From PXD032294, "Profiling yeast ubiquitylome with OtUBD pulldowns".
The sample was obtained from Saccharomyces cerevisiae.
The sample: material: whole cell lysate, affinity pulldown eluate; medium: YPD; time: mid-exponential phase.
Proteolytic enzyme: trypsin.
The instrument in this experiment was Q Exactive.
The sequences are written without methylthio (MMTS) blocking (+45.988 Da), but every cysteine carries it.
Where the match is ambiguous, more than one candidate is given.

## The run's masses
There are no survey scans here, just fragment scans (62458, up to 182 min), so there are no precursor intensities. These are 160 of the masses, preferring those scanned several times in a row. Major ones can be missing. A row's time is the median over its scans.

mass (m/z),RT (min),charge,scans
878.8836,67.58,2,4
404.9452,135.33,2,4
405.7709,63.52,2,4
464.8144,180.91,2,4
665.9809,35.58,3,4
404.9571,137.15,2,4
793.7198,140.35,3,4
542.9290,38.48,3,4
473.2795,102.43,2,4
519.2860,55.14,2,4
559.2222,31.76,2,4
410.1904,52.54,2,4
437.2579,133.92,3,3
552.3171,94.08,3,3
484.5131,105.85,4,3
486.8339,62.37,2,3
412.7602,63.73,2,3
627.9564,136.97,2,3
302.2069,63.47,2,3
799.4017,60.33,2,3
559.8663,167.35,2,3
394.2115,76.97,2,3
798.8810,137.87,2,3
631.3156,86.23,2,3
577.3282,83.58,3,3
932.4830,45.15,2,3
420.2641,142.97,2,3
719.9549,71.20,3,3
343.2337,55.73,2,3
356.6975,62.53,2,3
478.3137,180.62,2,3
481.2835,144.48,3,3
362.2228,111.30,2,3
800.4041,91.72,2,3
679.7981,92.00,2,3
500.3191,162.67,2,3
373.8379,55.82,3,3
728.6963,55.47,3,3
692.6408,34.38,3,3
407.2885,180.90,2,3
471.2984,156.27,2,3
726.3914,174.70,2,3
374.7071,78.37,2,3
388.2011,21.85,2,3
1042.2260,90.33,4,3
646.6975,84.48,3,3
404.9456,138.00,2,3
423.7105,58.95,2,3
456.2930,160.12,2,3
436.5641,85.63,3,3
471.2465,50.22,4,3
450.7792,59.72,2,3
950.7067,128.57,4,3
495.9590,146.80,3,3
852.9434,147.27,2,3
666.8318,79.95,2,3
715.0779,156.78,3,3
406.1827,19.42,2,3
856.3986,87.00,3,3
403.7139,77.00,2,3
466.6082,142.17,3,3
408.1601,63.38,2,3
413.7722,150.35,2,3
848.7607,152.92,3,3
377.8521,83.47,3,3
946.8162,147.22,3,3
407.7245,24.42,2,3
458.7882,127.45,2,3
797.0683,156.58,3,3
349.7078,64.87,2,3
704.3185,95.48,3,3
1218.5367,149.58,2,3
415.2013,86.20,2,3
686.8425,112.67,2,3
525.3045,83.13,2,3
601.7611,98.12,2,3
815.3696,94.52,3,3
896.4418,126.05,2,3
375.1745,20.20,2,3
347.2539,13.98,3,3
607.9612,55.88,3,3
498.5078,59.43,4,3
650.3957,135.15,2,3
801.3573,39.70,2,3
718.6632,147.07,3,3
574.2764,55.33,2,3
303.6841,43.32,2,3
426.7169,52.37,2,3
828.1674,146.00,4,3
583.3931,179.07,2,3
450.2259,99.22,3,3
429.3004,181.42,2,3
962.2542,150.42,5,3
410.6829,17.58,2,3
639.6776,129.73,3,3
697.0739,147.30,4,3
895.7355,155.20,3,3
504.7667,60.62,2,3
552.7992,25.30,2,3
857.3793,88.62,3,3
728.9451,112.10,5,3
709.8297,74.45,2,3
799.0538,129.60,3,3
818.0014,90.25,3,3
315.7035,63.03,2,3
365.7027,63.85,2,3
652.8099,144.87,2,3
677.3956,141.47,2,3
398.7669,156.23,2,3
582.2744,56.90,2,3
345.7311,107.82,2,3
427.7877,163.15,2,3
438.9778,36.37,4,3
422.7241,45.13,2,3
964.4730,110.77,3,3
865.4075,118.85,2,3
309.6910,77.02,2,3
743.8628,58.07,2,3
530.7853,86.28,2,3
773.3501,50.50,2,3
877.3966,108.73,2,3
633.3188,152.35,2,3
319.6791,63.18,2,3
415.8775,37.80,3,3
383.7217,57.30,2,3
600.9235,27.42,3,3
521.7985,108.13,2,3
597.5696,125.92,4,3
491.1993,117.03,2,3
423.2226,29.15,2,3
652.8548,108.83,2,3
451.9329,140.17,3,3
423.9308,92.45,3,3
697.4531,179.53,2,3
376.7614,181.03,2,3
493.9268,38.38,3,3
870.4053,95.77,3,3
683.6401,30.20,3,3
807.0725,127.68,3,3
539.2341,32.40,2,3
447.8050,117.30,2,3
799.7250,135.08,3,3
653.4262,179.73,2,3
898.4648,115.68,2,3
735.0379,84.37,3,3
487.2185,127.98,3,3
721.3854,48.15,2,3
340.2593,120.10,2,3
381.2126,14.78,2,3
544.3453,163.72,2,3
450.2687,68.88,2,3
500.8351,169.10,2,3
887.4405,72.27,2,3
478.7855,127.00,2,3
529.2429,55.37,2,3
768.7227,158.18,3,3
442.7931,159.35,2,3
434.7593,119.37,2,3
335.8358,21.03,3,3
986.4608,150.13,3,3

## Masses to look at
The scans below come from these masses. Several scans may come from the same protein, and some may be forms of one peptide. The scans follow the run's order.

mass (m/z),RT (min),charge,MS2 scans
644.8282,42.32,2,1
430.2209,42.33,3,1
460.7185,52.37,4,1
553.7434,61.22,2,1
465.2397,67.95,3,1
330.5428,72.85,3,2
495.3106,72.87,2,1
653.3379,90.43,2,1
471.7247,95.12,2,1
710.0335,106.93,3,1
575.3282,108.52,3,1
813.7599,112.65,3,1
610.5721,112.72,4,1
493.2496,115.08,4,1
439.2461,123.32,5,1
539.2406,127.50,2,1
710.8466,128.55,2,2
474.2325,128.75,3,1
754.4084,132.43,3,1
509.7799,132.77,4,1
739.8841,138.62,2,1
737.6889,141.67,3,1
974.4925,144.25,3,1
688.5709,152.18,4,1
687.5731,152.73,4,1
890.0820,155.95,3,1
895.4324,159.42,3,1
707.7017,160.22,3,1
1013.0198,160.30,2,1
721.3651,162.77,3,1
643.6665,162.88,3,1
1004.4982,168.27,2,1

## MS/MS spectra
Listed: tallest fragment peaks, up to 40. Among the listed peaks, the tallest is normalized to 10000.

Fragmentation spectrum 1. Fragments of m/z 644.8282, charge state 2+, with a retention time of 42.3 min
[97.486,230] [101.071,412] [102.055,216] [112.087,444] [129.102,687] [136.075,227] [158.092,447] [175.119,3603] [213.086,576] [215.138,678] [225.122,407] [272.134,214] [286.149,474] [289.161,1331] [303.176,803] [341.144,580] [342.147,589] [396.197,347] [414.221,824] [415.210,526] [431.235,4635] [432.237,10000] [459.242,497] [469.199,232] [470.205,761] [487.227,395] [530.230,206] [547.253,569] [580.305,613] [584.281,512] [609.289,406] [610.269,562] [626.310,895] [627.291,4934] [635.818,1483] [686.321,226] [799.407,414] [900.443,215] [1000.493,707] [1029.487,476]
What it could be:
- ELETLREENR (99%)
Protein: Ribonucleoside-diphosphate reductase small chain 1 (RNR2, P09938)
Peak labels: 102.06 (a1); 112.09 (Imm-R-NH3); 158.09 (y1-NH3); 175.12 (y1); 215.14 (a2); 225.12 (b2-H2O); 272.13 (y2-NH3); 289.16 (y2); 459.24 (y7++); 580.31 (y9++); 635.82 (precursor-H2O++); 686.32 (y5-NH3); 799.41 (y6-NH3); 900.44 (y7-NH3); 1000.49 (b8); 1029.49 (y8-NH3)

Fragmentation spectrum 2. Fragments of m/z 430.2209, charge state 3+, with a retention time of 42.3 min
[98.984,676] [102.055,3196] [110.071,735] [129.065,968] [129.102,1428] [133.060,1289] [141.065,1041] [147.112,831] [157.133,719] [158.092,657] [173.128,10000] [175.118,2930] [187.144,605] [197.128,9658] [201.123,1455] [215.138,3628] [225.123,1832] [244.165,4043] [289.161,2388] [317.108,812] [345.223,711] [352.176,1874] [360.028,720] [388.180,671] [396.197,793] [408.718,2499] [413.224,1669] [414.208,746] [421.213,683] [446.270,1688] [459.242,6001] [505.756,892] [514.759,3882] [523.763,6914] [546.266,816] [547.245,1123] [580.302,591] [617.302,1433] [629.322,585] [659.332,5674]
Same neutral mass as scan 1, in a different charge state and at about the same time. Shared peaks include scan 1's y1, y2, y7++ and y9++.
What it could be:
- ELETLREENR (99%)
Protein: Ribonucleoside-diphosphate reductase small chain 1 (RNR2, P09938)
Peak labels: 102.06 (a1); 158.09 (y1-NH3); 175.12 (y1); 215.14 (a2); 225.12 (b2-H2O); 289.16 (y2); 352.18 (y5++); 408.72 (y6++); 459.24 (y7++); 514.76 (y8-H2O++); 523.76 (y8++); 547.25 (y4); 580.30 (y9++)

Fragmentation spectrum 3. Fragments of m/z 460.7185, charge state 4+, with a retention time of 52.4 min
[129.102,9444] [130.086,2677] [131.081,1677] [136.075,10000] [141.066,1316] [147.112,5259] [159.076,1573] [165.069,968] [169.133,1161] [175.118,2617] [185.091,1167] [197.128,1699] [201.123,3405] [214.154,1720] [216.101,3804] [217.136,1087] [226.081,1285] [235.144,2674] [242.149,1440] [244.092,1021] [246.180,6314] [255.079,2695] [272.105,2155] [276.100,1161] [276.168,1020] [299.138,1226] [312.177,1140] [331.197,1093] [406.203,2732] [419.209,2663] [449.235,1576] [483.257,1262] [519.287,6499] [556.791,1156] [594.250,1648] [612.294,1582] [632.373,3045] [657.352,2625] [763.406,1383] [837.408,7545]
What it could be:
- GTENYYFKPQYHHR (99%)
Protein: Protein SEY1 (SEY1, Q99287)
Peak labels: 131.08 (a2); 136.08 (Imm-Y); 141.07 (b2-H2O); 159.08 (b2); 175.12 (y1); 312.18 (y2); 419.21 (y6++); 449.24 (y3); 483.26 (y7++); 556.79 (y8++); 612.29 (y4); 837.41 (y6)

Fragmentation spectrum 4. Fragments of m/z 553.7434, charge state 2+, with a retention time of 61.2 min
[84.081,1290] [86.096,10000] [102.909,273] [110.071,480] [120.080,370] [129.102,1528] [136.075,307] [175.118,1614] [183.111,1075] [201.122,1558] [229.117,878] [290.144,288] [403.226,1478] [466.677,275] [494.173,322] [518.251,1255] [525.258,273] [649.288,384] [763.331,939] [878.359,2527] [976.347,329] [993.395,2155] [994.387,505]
What it could be:
- IDDNMDLDR (99%)
Protein: Translation initiation factor eIF2B subunit epsilon (GCD6, P32501)
Peak labels: 86.10 (Imm-L/I); 175.12 (y1); 201.12 (a2); 229.12 (b2); 290.14 (y2); 403.23 (y3); 518.25 (y4); 649.29 (y5); 763.33 (y6); 878.36 (y7); 976.35 (y8-NH3); 993.40 (y8)

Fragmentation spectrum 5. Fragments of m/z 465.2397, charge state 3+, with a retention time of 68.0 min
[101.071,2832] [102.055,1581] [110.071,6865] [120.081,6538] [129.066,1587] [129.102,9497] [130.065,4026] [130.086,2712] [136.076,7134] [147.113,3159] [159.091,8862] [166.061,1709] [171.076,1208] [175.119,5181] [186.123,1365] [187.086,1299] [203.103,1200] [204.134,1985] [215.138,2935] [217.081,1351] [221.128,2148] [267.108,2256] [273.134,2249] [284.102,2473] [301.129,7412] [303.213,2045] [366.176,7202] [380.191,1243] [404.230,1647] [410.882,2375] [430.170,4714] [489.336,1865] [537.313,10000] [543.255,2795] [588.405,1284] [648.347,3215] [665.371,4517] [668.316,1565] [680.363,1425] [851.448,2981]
What it could be:
- YHEIWQAYKR (99%)
Protein: Ribonucleoside-diphosphate reductase small chain 1 (RNR2, P09938)
Peak labels: 101.07 (Imm-Q); 102.06 (Imm-E); 110.07 (Imm-H); 136.08 (Imm-Y); 159.09 (Imm-W); 175.12 (y1); 267.11 (internal HE); 273.13 (a2); 301.13 (b2); 303.21 (y2); 380.19 (internal HEI); 410.88 (y9+++); 430.17 (b3); 537.31 (y4); 543.26 (b4); 648.35 (y5-NH3); 665.37 (y5); 851.45 (y6)

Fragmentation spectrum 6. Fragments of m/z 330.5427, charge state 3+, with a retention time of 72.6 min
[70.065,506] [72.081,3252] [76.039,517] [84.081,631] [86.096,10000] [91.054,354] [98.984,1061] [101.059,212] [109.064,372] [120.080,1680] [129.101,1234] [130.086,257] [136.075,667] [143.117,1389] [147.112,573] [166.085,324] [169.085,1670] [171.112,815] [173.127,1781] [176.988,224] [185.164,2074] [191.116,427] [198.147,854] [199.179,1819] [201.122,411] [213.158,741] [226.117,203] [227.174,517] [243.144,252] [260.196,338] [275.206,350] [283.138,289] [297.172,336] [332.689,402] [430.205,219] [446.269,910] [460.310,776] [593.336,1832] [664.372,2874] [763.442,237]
What it could be:
- LLVAFGNKK (99%)
Protein: Ribonucleoside-diphosphate reductase small chain 1 (RNR2, P09938)
Peak labels: 72.08 (Imm-V); 84.08 (Imm-K-NH3); 86.10 (Imm-L/I); 120.08 (Imm-F); 129.10 (y1-H2O); 130.09 (y1-NH3); 143.12 (internal VA-CO); 147.11 (y1); 171.11 (internal VA); 185.16 (internal LV-CO); 199.18 (a2); 213.16 (internal LV); 227.17 (b2); 243.14 (internal NK); 275.21 (y2); 297.17 (y5++); 332.69 (y6++); 446.27 (y4); 593.34 (y5); 664.37 (y6); 763.44 (y7)

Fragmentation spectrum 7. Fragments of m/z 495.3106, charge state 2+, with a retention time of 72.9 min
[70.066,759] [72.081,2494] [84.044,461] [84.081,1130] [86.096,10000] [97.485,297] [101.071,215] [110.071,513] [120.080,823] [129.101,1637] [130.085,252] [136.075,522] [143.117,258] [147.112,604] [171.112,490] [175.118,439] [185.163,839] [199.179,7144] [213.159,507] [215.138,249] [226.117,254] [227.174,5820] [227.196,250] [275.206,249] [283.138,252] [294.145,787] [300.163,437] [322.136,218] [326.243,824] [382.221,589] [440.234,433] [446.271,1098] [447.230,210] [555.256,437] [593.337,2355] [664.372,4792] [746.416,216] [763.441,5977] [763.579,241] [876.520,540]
The same neutral mass as scan 6, in a different charge state and at about the same time. Shared peaks include that scan's b2, y1, y2, y4, y5, y6 and y7.
What it could be:
- LLVAFGNKK (99%)
Protein: Ribonucleoside-diphosphate reductase small chain 1 (RNR2, P09938)
Peak labels: 72.08 (Imm-V); 84.08 (Imm-K-NH3); 86.10 (Imm-L/I); 120.08 (Imm-F); 129.10 (y1-H2O); 130.09 (y1-NH3); 143.12 (internal VA-CO); 147.11 (y1); 171.11 (internal VA); 185.16 (internal LV-CO); 199.18 (a2); 213.16 (internal LV); 227.17 (b2); 275.21 (y2); 300.16 (internal GNK); 326.24 (b3); 382.22 (y7++); 446.27 (y4); 447.23 (internal FGNK); 593.34 (y5); 664.37 (y6); 746.42 (y7-NH3); 763.44 (y7); 876.52 (y8)

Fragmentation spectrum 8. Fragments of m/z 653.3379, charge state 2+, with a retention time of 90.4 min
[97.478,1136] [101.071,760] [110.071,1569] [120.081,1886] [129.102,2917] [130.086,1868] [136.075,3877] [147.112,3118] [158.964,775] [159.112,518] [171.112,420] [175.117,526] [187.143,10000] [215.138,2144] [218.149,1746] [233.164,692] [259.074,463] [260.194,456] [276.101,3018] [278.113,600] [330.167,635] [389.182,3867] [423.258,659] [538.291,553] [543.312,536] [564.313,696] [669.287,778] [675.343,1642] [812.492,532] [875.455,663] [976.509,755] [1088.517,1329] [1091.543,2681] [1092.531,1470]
What it could be:
- TLDTTVHDYLK (99%)
Protein: Protein SEY1 (SEY1, Q99287)
Peak labels: 110.07 (Imm-H); 129.10 (y1-H2O); 130.09 (y1-NH3); 136.08 (Imm-Y); 147.11 (y1); 187.14 (a2); 215.14 (b2); 260.19 (y2); 330.17 (b3); 423.26 (y3); 538.29 (y4); 675.34 (y5); 875.46 (y7); 976.51 (y8); 1091.54 (y9)

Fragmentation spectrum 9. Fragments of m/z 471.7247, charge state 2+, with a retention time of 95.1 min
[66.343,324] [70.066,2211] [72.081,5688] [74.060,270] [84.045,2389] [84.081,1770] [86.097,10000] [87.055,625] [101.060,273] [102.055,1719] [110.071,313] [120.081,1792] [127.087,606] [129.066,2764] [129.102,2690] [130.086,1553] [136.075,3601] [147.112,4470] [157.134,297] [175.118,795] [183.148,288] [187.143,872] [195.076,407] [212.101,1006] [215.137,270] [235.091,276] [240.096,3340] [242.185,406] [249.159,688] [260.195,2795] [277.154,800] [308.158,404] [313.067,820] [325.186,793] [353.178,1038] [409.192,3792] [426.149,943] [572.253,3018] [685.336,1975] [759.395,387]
What it could be:
- EQLYCLK (99%)
Protein: C-4 methylsterol oxidase ERG25 (ERG25, P53045)
Peak labels: 84.05 (Imm-E-H2O); 84.08 (Imm-K-NH3); 86.10 (Imm-L/I); 102.06 (a1); 129.10 (y1-H2O); 130.09 (y1-NH3); 136.08 (Imm-Y); 147.11 (y1); 240.10 (b2-H2O); 242.19 (y2-H2O); 249.16 (internal LY-CO); 260.20 (y2); 277.15 (internal LY); 313.07 (internal YC); 353.18 (b3-H2O); 409.19 (y3); 426.15 (internal LYC); 572.25 (y4); 685.34 (y5)

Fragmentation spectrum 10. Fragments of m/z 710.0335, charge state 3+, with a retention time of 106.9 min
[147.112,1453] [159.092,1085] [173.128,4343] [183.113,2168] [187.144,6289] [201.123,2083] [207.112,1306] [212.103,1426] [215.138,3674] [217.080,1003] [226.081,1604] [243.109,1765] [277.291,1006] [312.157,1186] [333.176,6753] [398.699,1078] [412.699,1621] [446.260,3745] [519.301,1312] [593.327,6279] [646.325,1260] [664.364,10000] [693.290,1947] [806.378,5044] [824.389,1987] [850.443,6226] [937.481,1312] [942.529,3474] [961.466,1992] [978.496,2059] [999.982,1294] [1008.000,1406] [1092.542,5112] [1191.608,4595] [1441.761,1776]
What it could be:
- LSENDKHIVNQWAFIGEK (99%)
Protein: Mevalonate kinase (ERG12, P07277)
Peak labels: 147.11 (y1); 159.09 (Imm-W); 173.13 (a2); 183.11 (b2-H2O); 201.12 (b2); 217.08 (internal SE); 243.11 (internal NQ); 312.16 (b3-H2O); 333.18 (y3); 412.70 (b7++); 446.26 (y4); 593.33 (y5); 664.36 (y6); 806.38 (b7-H2O); 824.39 (b7); 850.44 (y7); 937.48 (b8); 961.47 (y8-NH3); 978.50 (y8); 1008.00 (y17++); 1092.54 (y9); 1191.61 (y10); 1441.76 (y12)

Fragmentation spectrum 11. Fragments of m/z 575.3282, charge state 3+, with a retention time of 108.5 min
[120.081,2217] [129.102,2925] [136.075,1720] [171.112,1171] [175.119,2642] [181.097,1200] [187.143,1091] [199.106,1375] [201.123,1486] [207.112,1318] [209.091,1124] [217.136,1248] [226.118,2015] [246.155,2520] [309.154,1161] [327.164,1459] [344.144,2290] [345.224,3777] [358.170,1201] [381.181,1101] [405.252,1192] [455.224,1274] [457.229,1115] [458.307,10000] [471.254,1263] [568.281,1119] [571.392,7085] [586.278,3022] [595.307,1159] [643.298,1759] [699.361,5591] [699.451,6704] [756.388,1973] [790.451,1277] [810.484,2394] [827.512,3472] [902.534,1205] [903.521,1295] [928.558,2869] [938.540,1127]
What it could be:
- NKDLDLPTQQILVAR (99%)
Protein: Protein SEY1 (SEY1, Q99287)
Peak labels: 171.11 (internal VA); 175.12 (y1); 181.10 (internal PT-H2O); 199.11 (internal PT); 226.12 (b2-NH3); 246.16 (y2); 309.15 (internal PTQ-H2O); 327.16 (internal PTQ); 344.14 (internal DLD); 345.22 (y3); 358.17 (b3); 455.22 (internal PTQQ); 457.23 (internal DLDL); 458.31 (y4); 471.25 (b4); 568.28 (b5-H2O); 571.39 (y5); 586.28 (b5); 699.36 (b6); 699.45 (y6); 810.48 (y7-NH3); 827.51 (y7); 928.56 (y8)

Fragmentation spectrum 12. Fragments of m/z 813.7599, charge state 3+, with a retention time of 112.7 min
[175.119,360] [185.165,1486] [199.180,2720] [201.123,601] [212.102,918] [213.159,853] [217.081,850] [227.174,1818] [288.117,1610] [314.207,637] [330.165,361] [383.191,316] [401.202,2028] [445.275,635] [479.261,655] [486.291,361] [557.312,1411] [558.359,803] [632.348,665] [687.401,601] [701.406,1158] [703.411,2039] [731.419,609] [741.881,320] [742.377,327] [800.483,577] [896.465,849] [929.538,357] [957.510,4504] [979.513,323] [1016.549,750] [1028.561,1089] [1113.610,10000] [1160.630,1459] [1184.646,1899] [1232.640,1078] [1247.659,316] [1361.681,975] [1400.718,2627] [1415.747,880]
What it could be:
- VLEKEKDHVEGFAPEVAWVTR (90%)
Protein: Putative proline--tRNA ligase YHR020W (YHR020W, P38708)
Peak labels: 175.12 (y1); 185.17 (a2); 213.16 (b2); 314.21 (a3); 479.26 (y8++); 632.35 (y5); 731.42 (y6); 741.88 (b13++); 742.38 (b13++ M+1); 957.51 (y8); 979.51 (b8); 1232.64 (y11); 1361.68 (y12)

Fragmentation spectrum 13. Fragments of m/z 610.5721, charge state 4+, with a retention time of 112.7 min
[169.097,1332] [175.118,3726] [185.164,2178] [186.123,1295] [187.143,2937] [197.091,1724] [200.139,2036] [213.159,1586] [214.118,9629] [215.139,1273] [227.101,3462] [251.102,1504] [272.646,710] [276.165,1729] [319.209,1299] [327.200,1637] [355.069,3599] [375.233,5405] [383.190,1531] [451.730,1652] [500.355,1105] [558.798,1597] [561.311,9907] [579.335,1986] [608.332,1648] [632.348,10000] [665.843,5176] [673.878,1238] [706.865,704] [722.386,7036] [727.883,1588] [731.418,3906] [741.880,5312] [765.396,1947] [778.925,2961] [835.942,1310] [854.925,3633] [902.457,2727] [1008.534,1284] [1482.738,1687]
Same neutral mass as scan 12, at another charge and at about the same time. Shared peaks include scan 12's b2, b13++, y1, y5 and y6.
What it could be:
- VLEKEKDHVEGFAPEVAWVTR (90%)
Protein: Putative proline--tRNA ligase YHR020W (YHR020W, P38708)
Peak labels: 169.10 (internal AP); 175.12 (y1); 185.16 (a2); 213.16 (b2); 227.10 (internal PE); 272.65 (y4-NH3++); 276.17 (y2); 375.23 (y3); 561.31 (y4); 632.35 (y5); 731.42 (y6); 741.88 (b13++); 854.93 (b15++); 1482.74 (b13)

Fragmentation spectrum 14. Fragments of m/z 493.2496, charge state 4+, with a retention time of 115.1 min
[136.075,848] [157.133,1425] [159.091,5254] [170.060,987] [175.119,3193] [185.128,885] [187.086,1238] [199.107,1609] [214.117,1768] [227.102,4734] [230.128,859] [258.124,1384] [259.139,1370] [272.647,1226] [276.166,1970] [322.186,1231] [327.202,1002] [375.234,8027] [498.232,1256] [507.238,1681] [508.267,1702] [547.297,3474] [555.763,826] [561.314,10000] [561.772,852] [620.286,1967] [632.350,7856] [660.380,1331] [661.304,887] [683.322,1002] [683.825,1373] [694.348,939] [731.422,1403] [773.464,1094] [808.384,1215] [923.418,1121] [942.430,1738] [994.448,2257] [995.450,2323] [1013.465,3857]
Compared with scan 12, the neutral mass is about 469.29 Da lighter. Recurring here: scan 12's y1, y5 and y6. Moved by the same mass, divided by the ion's charge: that scan's b13++ to 507.24 (b9++ here).
What it could be:
- EKDHVEGFAPEVAWVTR (99%)
Protein: Putative proline--tRNA ligase YHR020W (YHR020W, P38708)
Peak labels: 159.09 (Imm-W); 175.12 (y1); 187.09 (b3++); 199.11 (internal PE-CO); 227.10 (internal PE); 230.13 (internal AW-CO); 258.12 (internal AW); 259.14 (y2-NH3); 272.65 (y4-NH3++); 276.17 (y2); 375.23 (y3); 498.23 (b9-H2O++); 507.24 (b9++); 555.76 (b10++); 561.31 (y4); 620.29 (b11++); 632.35 (y5); 661.30 (b12-NH3++); 731.42 (y6); 942.43 (b8); 995.45 (b9-H2O); 1013.47 (b9)

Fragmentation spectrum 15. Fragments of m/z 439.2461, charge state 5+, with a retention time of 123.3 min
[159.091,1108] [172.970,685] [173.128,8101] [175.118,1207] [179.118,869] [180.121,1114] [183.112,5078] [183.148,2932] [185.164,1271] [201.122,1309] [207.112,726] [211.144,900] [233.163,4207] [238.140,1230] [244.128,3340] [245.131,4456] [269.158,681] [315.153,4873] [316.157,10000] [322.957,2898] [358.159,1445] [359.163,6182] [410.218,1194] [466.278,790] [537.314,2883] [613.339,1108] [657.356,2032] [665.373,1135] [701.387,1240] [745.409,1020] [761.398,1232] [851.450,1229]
Relative to scan 5, this peptide measures about 798.50 Da heavier. Shared peaks include scan 5's y1, y4, y5 and y6.
What it could be:
- TVLFPIKYHEIWQAYKR (90%)
Protein: Ribonucleoside-diphosphate reductase small chain 1 (RNR2, P09938)
Peak labels: 159.09 (Imm-W); 173.13 (a2); 175.12 (y1); 183.11 (b2-H2O); 201.12 (b2); 269.16 (y4++); 466.28 (y3); 537.31 (y4); 665.37 (y5); 761.40 (y11++); 851.45 (y6)

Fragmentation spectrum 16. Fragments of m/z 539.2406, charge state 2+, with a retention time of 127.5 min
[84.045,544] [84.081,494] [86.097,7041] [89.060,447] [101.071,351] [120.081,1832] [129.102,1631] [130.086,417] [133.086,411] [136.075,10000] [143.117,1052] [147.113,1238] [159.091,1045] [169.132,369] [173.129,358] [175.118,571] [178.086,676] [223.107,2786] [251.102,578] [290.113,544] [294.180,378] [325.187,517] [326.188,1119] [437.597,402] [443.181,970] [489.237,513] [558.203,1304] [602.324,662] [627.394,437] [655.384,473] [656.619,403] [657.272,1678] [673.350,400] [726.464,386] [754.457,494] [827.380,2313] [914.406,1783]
What it could be:
- YSGIVDCFK (99%)
Protein: ADP,ATP carrier protein 3 (AAC3, P18238)
Peak labels: 84.08 (Imm-K-NH3); 86.10 (Imm-L/I); 120.08 (Imm-F); 129.10 (y1-H2O); 130.09 (y1-NH3); 136.08 (Imm-Y); 147.11 (y1); 223.11 (a2); 251.10 (b2); 290.11 (b3-H2O); 294.18 (y2); 443.18 (y3); 558.20 (y4); 657.27 (y5); 827.38 (y7); 914.41 (y8)

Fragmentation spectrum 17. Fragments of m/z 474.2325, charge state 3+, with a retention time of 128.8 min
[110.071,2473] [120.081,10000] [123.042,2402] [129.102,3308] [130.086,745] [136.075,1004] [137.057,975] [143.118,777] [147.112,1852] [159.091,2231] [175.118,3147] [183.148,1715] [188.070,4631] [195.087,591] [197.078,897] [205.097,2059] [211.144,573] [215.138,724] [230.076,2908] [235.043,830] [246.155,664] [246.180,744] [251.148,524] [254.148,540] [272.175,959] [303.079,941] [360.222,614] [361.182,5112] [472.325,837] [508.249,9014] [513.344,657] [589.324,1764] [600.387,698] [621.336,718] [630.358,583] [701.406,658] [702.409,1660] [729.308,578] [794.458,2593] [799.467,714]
What it could be:
- WIQDADALFGER (90%)
Protein: Ribonucleoside-diphosphate reductase small chain 1 (RNR2, P09938)
Peak labels: 120.08 (Imm-F); 159.09 (Imm-W); 175.12 (y1); 205.10 (internal FG); 272.18 (a2); 361.18 (y3); 508.25 (y4); 621.34 (y5)

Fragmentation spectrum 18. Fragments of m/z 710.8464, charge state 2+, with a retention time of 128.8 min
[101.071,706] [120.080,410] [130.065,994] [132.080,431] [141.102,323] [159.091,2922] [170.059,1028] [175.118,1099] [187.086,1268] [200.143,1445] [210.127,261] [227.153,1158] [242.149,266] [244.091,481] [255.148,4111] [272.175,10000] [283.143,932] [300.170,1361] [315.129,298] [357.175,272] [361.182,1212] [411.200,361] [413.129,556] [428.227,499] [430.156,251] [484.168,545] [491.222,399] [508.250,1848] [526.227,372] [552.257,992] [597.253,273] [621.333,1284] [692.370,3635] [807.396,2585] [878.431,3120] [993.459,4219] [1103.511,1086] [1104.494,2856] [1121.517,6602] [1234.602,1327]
Same neutral mass as scan 17, at another charge and at about the same time. Shared peaks include scan 17's y1, y3, y4 and y5.
What it could be:
- WIQDADALFGER (99%)
Protein: Ribonucleoside-diphosphate reductase small chain 1 (RNR2, P09938)
Peak labels: 101.07 (Imm-Q); 120.08 (Imm-F); 159.09 (Imm-W); 175.12 (y1); 242.15 (internal IQ); 244.09 (internal QD); 272.18 (a2); 300.17 (b2); 315.13 (internal QDA); 357.18 (internal IQD); 361.18 (y3); 411.20 (b3-NH3); 428.23 (b3); 430.16 (internal QDAD); 491.22 (y4-NH3); 508.25 (y4); 526.23 (b4-NH3); 552.26 (y10-H2O++); 621.33 (y5); 692.37 (y6); 807.40 (y7); 878.43 (y8); 993.46 (y9); 1103.51 (y10-H2O); 1104.49 (y10-NH3); 1121.52 (y10); 1234.60 (y11)

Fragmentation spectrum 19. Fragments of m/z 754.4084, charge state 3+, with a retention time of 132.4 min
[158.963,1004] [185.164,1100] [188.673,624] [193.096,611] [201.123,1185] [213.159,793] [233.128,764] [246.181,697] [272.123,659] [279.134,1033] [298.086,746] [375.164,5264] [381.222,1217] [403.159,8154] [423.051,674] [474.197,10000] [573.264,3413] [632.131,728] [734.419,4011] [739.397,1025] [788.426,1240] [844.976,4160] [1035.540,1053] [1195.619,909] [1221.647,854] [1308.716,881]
What it could be:
- (-17.03)-QAGYAVIVVGDLNSRPGSLPHK (60%)
- something else (40%)
Protein: Inositol phosphosphingolipids phospholipase C (ISC1, P40015), if the peptide is right
Peak labels: 185.16 (internal VI-CO); 201.12 (internal SL); 213.16 (internal VI); 272.12 (internal VGD); 375.16 (a4); 381.22 (y3); 403.16 (b4); 474.20 (b5); 573.26 (b6); 788.43 (y15++); 844.98 (y16++)

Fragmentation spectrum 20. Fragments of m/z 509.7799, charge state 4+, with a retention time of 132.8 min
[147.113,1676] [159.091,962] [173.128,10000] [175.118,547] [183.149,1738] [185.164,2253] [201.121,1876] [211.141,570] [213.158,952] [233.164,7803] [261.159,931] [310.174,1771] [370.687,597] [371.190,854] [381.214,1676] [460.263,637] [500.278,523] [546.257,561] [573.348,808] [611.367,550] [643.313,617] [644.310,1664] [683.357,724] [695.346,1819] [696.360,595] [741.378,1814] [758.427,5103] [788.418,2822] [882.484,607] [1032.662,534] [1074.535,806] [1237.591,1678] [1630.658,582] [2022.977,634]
Against scan 15, this peptide measures about 156.10 Da lighter. The peaks in common include scan 15's b2. Shifted by that mass, divided by the ion's charge: scan 15's y3 to 310.17 (y2 here), y4 to 381.21 (y3 here), y6 to 695.35 (y5 here), y11++ to 683.36 (y10++ here).
What it could be:
- TVLFPIKYHEIWQAYK (99%)
Protein: Ribonucleoside-diphosphate reductase small chain 1 (RNR2, P09938)
Peak labels: 147.11 (y1); 159.09 (Imm-W); 173.13 (a2); 185.16 (internal VL-CO); 201.12 (b2); 213.16 (internal VL); 233.16 (internal LF-CO); 261.16 (internal LF); 310.17 (y2); 381.21 (y3); 683.36 (y10++); 695.35 (y5); 788.42 (y12++); 1074.54 (y8); 1237.59 (y9)

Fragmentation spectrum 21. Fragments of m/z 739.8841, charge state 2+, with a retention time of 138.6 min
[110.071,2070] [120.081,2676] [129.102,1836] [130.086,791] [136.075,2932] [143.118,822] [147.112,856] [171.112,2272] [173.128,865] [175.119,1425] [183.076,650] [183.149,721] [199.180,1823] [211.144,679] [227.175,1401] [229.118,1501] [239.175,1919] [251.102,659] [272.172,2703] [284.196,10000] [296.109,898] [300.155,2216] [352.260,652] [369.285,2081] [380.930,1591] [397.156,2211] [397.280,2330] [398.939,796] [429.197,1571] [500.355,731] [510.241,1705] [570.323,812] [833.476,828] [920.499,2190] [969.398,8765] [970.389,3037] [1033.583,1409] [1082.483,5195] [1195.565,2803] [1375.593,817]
What it could be:
- LGLLISNEEITCK (99%)
Protein: Protein SEY1 (SEY1, Q99287)
Peak labels: 129.10 (y1-H2O); 130.09 (y1-NH3); 143.12 (a2); 147.11 (y1); 171.11 (b2); 199.18 (internal LL-CO); 227.18 (internal LL); 284.20 (b3); 296.11 (y2); 369.29 (a4); 397.16 (y3); 397.28 (b4); 510.24 (y4); 969.40 (y8); 1082.48 (y9); 1195.57 (y10)

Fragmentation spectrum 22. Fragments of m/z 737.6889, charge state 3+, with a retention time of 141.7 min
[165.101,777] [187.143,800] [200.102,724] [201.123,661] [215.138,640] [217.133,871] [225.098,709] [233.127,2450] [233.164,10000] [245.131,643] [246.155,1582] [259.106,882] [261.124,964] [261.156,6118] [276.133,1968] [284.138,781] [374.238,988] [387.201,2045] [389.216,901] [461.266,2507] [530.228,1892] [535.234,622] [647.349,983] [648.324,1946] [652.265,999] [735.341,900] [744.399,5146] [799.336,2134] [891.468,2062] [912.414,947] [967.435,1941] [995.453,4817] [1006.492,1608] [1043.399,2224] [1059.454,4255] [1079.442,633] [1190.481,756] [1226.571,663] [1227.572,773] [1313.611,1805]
What it could be:
- LFQAVDSHSGYDFPWSLNK (99%)
Protein: C-4 methylsterol oxidase ERG25 (ERG25, P53045)
Peak labels: 200.10 (internal QA); 201.12 (internal SL); 225.10 (internal SH); 233.16 (a2); 261.16 (b2); 276.13 (internal FQ); 284.14 (internal PW); 374.24 (y3); 387.20 (internal WSL); 389.22 (b3); 461.27 (y4); 647.35 (y5); 744.40 (y6); 891.47 (y7); 967.44 (b17-NH3++); 1006.49 (y8); 1226.57 (y10); 1227.57 (y10 M+1); 1313.61 (y11)

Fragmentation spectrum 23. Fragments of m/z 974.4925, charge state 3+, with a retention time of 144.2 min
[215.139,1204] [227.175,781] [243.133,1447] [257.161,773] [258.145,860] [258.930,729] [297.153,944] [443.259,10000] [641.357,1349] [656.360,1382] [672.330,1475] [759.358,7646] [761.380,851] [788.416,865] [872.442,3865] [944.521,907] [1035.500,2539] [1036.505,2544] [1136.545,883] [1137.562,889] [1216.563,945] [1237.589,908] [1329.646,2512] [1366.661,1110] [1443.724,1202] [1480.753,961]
What it could be:
- ELSSEQLKDGELLLETTYLSNDPAQK (90%)
Protein: Uncharacterized membrane protein YML131W (YML131W, Q03102)
Peak labels: 215.14 (a2); 227.18 (internal LL); 243.13 (b2); 257.16 (y2-H2O); 258.15 (y2-NH3); 297.15 (internal PAQ); 443.26 (y4); 672.33 (y6); 759.36 (y7); 872.44 (y8); 1035.50 (y9); 1036.51 (y9 M+1); 1136.55 (y10); 1216.56 (b11); 1237.59 (y11); 1329.65 (b12); 1366.66 (y12)

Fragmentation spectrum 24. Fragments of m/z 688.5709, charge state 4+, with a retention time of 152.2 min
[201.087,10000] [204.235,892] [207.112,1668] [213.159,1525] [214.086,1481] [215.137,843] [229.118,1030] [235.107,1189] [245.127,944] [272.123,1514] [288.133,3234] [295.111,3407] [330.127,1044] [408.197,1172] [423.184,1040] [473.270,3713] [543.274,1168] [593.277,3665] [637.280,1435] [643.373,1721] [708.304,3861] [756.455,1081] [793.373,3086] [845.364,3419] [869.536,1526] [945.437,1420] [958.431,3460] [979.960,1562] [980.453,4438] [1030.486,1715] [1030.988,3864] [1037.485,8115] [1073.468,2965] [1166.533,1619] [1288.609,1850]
What it could be:
- AEASFWTAEEIDLSKDIHDW(+3.99)NNR (35%)
- something else (65%)
Protein: Ribonucleoside-diphosphate reductase small chain 1 (RNR2, P09938), if the peptide is right
Peak labels: 201.09 (b2); 207.11 (internal SF-CO); 229.12 (internal ID); 235.11 (internal SF); 272.12 (b3); 288.13 (internal WT); 330.13 (internal AEE); 423.18 (y6++); 593.28 (y4); 708.30 (y5); 845.36 (y6); 945.44 (b17-NH3++); 979.96 (y16++); 1030.49 (y17++); 1030.99 (y17++ M+1); 1073.47 (y8); 1166.53 (b20-NH3++); 1288.61 (y10)

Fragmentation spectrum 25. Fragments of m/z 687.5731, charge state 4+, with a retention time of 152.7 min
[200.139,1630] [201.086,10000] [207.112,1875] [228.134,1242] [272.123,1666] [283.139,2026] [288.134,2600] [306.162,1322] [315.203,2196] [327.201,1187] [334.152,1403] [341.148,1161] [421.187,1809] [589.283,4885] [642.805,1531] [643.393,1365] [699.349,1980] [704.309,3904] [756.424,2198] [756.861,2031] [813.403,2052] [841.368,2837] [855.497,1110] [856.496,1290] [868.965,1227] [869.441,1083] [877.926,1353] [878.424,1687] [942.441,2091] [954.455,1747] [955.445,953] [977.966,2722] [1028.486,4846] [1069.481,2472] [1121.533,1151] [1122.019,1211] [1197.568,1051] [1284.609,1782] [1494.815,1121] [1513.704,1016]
What it could be:
- AEASFWTAEEIDLSKDIHDWNNR (99%)
Protein: Ribonucleoside-diphosphate reductase small chain 1 (RNR2, P09938)
Peak labels: 201.09 (b2); 272.12 (b3); 288.13 (internal WT); 306.16 (internal FW-CO); 334.15 (internal FW); 341.15 (b4-H2O); 421.19 (y6++); 589.28 (y4); 642.81 (y10++); 699.35 (y11++); 704.31 (y5); 756.86 (y12++); 813.40 (y13++); 841.37 (y6); 877.93 (y14++); 878.42 (y14++ M+1); 942.44 (y15++); 954.46 (y7); 977.97 (y16++); 1028.49 (y17++); 1069.48 (y8); 1121.53 (y18++); 1197.57 (y9); 1284.61 (y10)

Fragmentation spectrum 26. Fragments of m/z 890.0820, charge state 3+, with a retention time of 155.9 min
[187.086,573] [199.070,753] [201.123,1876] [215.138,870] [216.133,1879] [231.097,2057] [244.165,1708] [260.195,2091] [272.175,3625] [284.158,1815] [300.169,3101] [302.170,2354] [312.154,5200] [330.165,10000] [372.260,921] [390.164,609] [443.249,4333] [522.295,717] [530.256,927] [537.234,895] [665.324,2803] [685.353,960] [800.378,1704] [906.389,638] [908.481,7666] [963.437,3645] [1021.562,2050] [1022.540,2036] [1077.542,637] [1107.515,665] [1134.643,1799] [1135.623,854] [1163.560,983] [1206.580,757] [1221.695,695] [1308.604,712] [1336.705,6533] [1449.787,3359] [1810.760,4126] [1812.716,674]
What it could be:
- IWTELSKPAGCEGSSLYDYFDLK (90%)
Protein: Protein SEY1 (SEY1, Q99287)
Peak labels: 260.20 (y2); 272.18 (a2); 300.17 (b2); 312.15 (internal ELS-H2O); 330.17 (internal ELS); 522.30 (y4); 530.26 (b4); 685.35 (y5); 800.38 (y6); 963.44 (y7); 1163.56 (y9); 1810.76 (y16)

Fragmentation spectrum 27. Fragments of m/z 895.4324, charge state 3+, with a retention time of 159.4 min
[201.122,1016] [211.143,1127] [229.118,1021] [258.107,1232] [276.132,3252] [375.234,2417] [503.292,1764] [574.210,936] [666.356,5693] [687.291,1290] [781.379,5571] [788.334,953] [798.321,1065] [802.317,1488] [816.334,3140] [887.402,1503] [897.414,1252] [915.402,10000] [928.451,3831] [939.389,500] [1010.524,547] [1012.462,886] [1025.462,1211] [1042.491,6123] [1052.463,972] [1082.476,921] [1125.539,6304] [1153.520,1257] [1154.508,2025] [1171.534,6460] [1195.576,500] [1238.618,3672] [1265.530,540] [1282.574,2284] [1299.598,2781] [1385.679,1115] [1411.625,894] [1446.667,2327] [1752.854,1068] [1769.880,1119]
What it could be:
- IDICTSHVPLIFQENFDYQSLR (99%)
Protein: Translation initiation factor eIF2B subunit epsilon (GCD6, P32501)
Peak labels: 201.12 (a2); 211.14 (internal PL); 229.12 (b2); 258.11 (internal QE); 276.13 (internal FQ); 375.23 (y3); 503.29 (y4); 666.36 (y5); 781.38 (y6); 798.32 (b7-H2O); 816.33 (b7); 887.40 (a8); 915.40 (b8); 928.45 (y7); 1012.46 (b9); 1025.46 (y8-NH3); 1042.49 (y8); 1125.54 (b10); 1153.52 (y9-H2O); 1154.51 (y9-NH3); 1171.53 (y9); 1238.62 (b11); 1282.57 (y10-NH3); 1299.60 (y10); 1385.68 (b12); 1446.67 (y11); 1752.85 (y14-NH3); 1769.88 (y14)

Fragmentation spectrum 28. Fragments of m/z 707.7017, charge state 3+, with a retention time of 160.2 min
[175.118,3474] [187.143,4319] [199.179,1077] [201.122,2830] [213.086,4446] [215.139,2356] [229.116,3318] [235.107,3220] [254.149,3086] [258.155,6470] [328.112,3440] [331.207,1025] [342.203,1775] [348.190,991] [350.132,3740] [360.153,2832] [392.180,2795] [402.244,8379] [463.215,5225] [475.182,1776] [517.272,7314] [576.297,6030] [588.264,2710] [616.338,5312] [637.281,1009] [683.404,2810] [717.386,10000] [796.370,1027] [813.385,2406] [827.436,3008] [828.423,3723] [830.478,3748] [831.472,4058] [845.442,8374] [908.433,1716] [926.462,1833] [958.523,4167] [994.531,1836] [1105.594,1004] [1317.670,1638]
What it could be:
- LDYALIDPDFLQTVDAGVR (99%)
Protein: Inositol phosphosphingolipids phospholipase C (ISC1, P40015)
Peak labels: 175.12 (y1); 201.12 (a2); 213.09 (internal DP); 229.12 (b2); 235.11 (internal YA); 328.11 (internal DPD); 331.21 (y3); 342.20 (internal LID); 348.19 (internal YAL); 350.13 (internal DYA); 360.15 (internal PDF); 392.18 (b3); 402.24 (y4); 463.22 (b4); 475.18 (internal DPDF); 517.27 (y5); 576.30 (b5); 616.34 (y6); 717.39 (y7); 827.44 (y8-H2O); 828.42 (y8-NH3); 845.44 (y8); 958.52 (y9); 1105.59 (y10); 1317.67 (y12)

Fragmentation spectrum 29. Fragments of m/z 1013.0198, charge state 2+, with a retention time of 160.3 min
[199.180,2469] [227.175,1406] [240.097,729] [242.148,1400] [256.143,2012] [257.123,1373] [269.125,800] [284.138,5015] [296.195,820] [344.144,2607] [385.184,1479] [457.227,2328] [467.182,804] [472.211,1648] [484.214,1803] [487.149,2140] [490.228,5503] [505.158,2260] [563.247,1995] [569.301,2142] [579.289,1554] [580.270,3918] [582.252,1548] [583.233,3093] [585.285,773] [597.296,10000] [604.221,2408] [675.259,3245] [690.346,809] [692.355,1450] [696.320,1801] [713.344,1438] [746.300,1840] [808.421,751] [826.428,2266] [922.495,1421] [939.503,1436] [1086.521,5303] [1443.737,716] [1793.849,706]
What it could be:
- QQIDDLLLPGNTNLPWTS (90%)
Protein: Mevalonate kinase (ERG12, P07277)
Peak labels: 240.10 (b2-NH3); 257.12 (b2); 269.13 (internal PGN); 344.14 (internal IDD); 385.18 (internal PWT); 457.23 (internal IDDL); 484.21 (internal PGNTN); 490.23 (y4); 582.25 (b5-H2O); 583.23 (b5-NH3); 597.30 (internal PGNTNL); 696.32 (b6-NH3); 713.34 (b6); 808.42 (b7-H2O); 826.43 (b7); 922.50 (b8-NH3); 939.50 (b8); 1086.52 (y10)

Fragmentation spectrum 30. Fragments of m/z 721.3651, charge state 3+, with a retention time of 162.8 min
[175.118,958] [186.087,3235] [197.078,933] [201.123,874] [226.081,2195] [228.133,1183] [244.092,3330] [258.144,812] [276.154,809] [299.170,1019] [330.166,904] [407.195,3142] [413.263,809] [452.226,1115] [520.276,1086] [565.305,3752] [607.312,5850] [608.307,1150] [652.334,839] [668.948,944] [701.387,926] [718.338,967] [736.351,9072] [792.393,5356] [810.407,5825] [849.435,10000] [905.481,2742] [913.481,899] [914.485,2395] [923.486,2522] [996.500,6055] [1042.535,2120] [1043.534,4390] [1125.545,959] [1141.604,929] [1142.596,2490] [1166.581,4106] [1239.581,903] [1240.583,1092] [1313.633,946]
What it could be:
- LNSHISGTINEFLESLMEK (99%)
Protein: Protein SEY1 (SEY1, Q99287)
Peak labels: 201.12 (internal IS); 226.08 (internal NE-H2O); 228.13 (b2); 244.09 (internal NE); 258.14 (y2-H2O); 276.15 (y2); 330.17 (internal LES); 407.20 (y3); 452.23 (b4); 520.28 (y4); 565.31 (b5); 607.31 (y5); 652.33 (b6); 718.34 (y6-H2O); 736.35 (y6); 792.39 (b8-H2O); 810.41 (b8); 849.44 (y7); 905.48 (b9-H2O); 923.49 (b9); 996.50 (y8); 1125.55 (y9); 1166.58 (b11); 1239.58 (y10); 1240.58 (y10 M+1); 1313.63 (b12)

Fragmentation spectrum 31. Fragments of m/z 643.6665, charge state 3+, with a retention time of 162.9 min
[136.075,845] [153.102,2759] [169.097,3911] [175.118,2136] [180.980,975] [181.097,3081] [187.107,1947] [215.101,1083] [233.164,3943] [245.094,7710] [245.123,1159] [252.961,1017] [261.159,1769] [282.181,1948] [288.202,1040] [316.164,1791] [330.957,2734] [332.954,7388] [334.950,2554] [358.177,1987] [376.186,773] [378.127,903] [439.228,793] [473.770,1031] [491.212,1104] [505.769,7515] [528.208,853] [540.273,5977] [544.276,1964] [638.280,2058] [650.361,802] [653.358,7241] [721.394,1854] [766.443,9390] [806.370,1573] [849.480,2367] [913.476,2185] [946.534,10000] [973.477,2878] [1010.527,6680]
What it could be:
- FLDDFPAIPM(+15.99)ILTYTR (99%)
Protein: Mevalonate kinase (ERG12, P07277)
Peak labels: 136.08 (Imm-Y); 169.10 (internal PA); 175.12 (y1); 233.16 (a2); 245.09 (internal PM(+15.99)); 261.16 (b2); 282.18 (internal PAI); 316.16 (internal FPA); 358.18 (b3-H2O); 376.19 (b3); 378.13 (internal DDF); 439.23 (y3); 473.77 (y8-CH4SO++); 491.21 (b4); 505.77 (y8++); 540.27 (y4); 638.28 (b5); 653.36 (y5); 766.44 (y6); 806.37 (b7); 849.48 (y7-CH4SO); 913.48 (y7); 946.53 (y8-CH4SO); 1010.53 (y8)

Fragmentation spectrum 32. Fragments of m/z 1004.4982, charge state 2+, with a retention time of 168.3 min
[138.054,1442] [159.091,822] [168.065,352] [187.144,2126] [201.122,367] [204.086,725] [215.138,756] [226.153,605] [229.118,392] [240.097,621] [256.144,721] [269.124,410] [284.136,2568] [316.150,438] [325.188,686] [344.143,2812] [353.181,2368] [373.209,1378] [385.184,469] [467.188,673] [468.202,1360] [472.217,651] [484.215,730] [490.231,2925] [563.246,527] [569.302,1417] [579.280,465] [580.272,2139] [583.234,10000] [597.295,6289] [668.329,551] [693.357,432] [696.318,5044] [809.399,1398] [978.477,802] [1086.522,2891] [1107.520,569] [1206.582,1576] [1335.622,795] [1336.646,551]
Relative to scan 29, this peptide measures about 17.04 Da lighter. Shared peaks include that scan's y4 and y10. Shifted by that mass: that scan's b6 to 696.32, b7 to 809.40.
What it could be:
- (-17.03)-QQIDDLLLPGNTNLPWTS (90%)
Protein: Mevalonate kinase (ERG12, P07277)
Peak labels: 159.09 (Imm-W); 201.12 (internal ID-CO); 229.12 (internal ID); 240.10 (b2); 256.14 (internal PW-CO); 269.12 (internal PGN); 284.14 (internal PW); 325.19 (a3); 344.14 (internal IDD); 353.18 (b3); 385.18 (internal PWT); 468.20 (b4); 472.22 (y4-H2O); 484.22 (internal PGNTN); 490.23 (y4); 583.23 (b5); 597.30 (internal PGNTNL); 696.32 (b6); 809.40 (b7); 1086.52 (y10)

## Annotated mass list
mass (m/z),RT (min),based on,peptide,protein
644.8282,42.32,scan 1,ELETLREENR,RNR2
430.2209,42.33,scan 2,ELETLREENR,RNR2
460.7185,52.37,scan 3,GTENYYFKPQYHHR,SEY1
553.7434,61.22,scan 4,IDDNMDLDR,GCD6
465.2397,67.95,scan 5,YHEIWQAYKR,RNR2
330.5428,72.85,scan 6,LLVAFGNKK,RNR2
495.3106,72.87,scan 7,LLVAFGNKK,RNR2
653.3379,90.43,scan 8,TLDTTVHDYLK,SEY1
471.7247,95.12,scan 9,EQLYCLK,ERG25
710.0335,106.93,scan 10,LSENDKHIVNQWAFIGEK,ERG12
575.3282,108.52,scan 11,NKDLDLPTQQILVAR,SEY1
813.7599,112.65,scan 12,VLEKEKDHVEGFAPEVAWVTR,YHR020W
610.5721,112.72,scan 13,VLEKEKDHVEGFAPEVAWVTR,YHR020W
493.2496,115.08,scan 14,EKDHVEGFAPEVAWVTR,YHR020W
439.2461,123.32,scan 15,TVLFPIKYHEIWQAYKR,RNR2
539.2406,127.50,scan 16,YSGIVDCFK,AAC3
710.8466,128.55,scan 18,WIQDADALFGER,RNR2
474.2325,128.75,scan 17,WIQDADALFGER,RNR2
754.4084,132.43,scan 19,(-17.03)-QAGYAVIVVGDLNSRPGSLPHK (uncertain),"ISC1, if the peptide is right"
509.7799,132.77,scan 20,TVLFPIKYHEIWQAYK,RNR2
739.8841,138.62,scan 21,LGLLISNEEITCK,SEY1
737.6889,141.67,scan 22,LFQAVDSHSGYDFPWSLNK,ERG25
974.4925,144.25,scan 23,ELSSEQLKDGELLLETTYLSNDPAQK,YML131W
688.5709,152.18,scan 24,AEASFWTAEEIDLSKDIHDW(+3.99)NNR (only a guess),"RNR2, if the peptide is right"
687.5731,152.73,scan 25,AEASFWTAEEIDLSKDIHDWNNR,RNR2
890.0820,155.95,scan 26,IWTELSKPAGCEGSSLYDYFDLK,SEY1
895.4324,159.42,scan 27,IDICTSHVPLIFQENFDYQSLR,GCD6
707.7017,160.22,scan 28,LDYALIDPDFLQTVDAGVR,ISC1
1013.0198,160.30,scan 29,QQIDDLLLPGNTNLPWTS,ERG12
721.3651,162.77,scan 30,LNSHISGTINEFLESLMEK,SEY1
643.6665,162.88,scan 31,FLDDFPAIPM(+15.99)ILTYTR,ERG12
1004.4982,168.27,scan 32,(-17.03)-QQIDDLLLPGNTNLPWTS,ERG12

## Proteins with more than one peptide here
- Scans 1, 2, 5, 6, 7, 15, 17, 18, 20 and 25: 7 peptides of Ribonucleoside-diphosphate reductase small chain 1 (RNR2, P09938). These scans cover residues 29-38, 86-125, 220-231 and 338-346 of its 399 residues. Scan 24 may belong here too.
- Scans 3, 8, 11, 21, 26 and 30: 6 peptides of Protein SEY1 (SEY1, Q99287). These scans cover residues 202-224, 253-266, 286-300, 370-388, 432-444 and 542-552 of its 776 residues.
- Scans 4 and 27: 2 peptides of Translation initiation factor eIF2B subunit epsilon (GCD6, P32501). These scans cover residues 235-256 and 420-428 of its 712 residues.
- Scans 9 and 22: 2 peptides of C-4 methylsterol oxidase ERG25 (ERG25, P53045). These scans cover residues 97-103 and 229-247 of its 309 residues.
- Scans 10, 29, 31 and 32: 3 peptides of Mevalonate kinase (ERG12, P07277). These scans cover residues 175-192, 230-245 and 426-443 of its 443 residues.
- Scans 12, 13 and 14: 2 peptides of Putative proline--tRNA ligase YHR020W (YHR020W, P38708). These scans cover residues 257-277 of its 688 residues.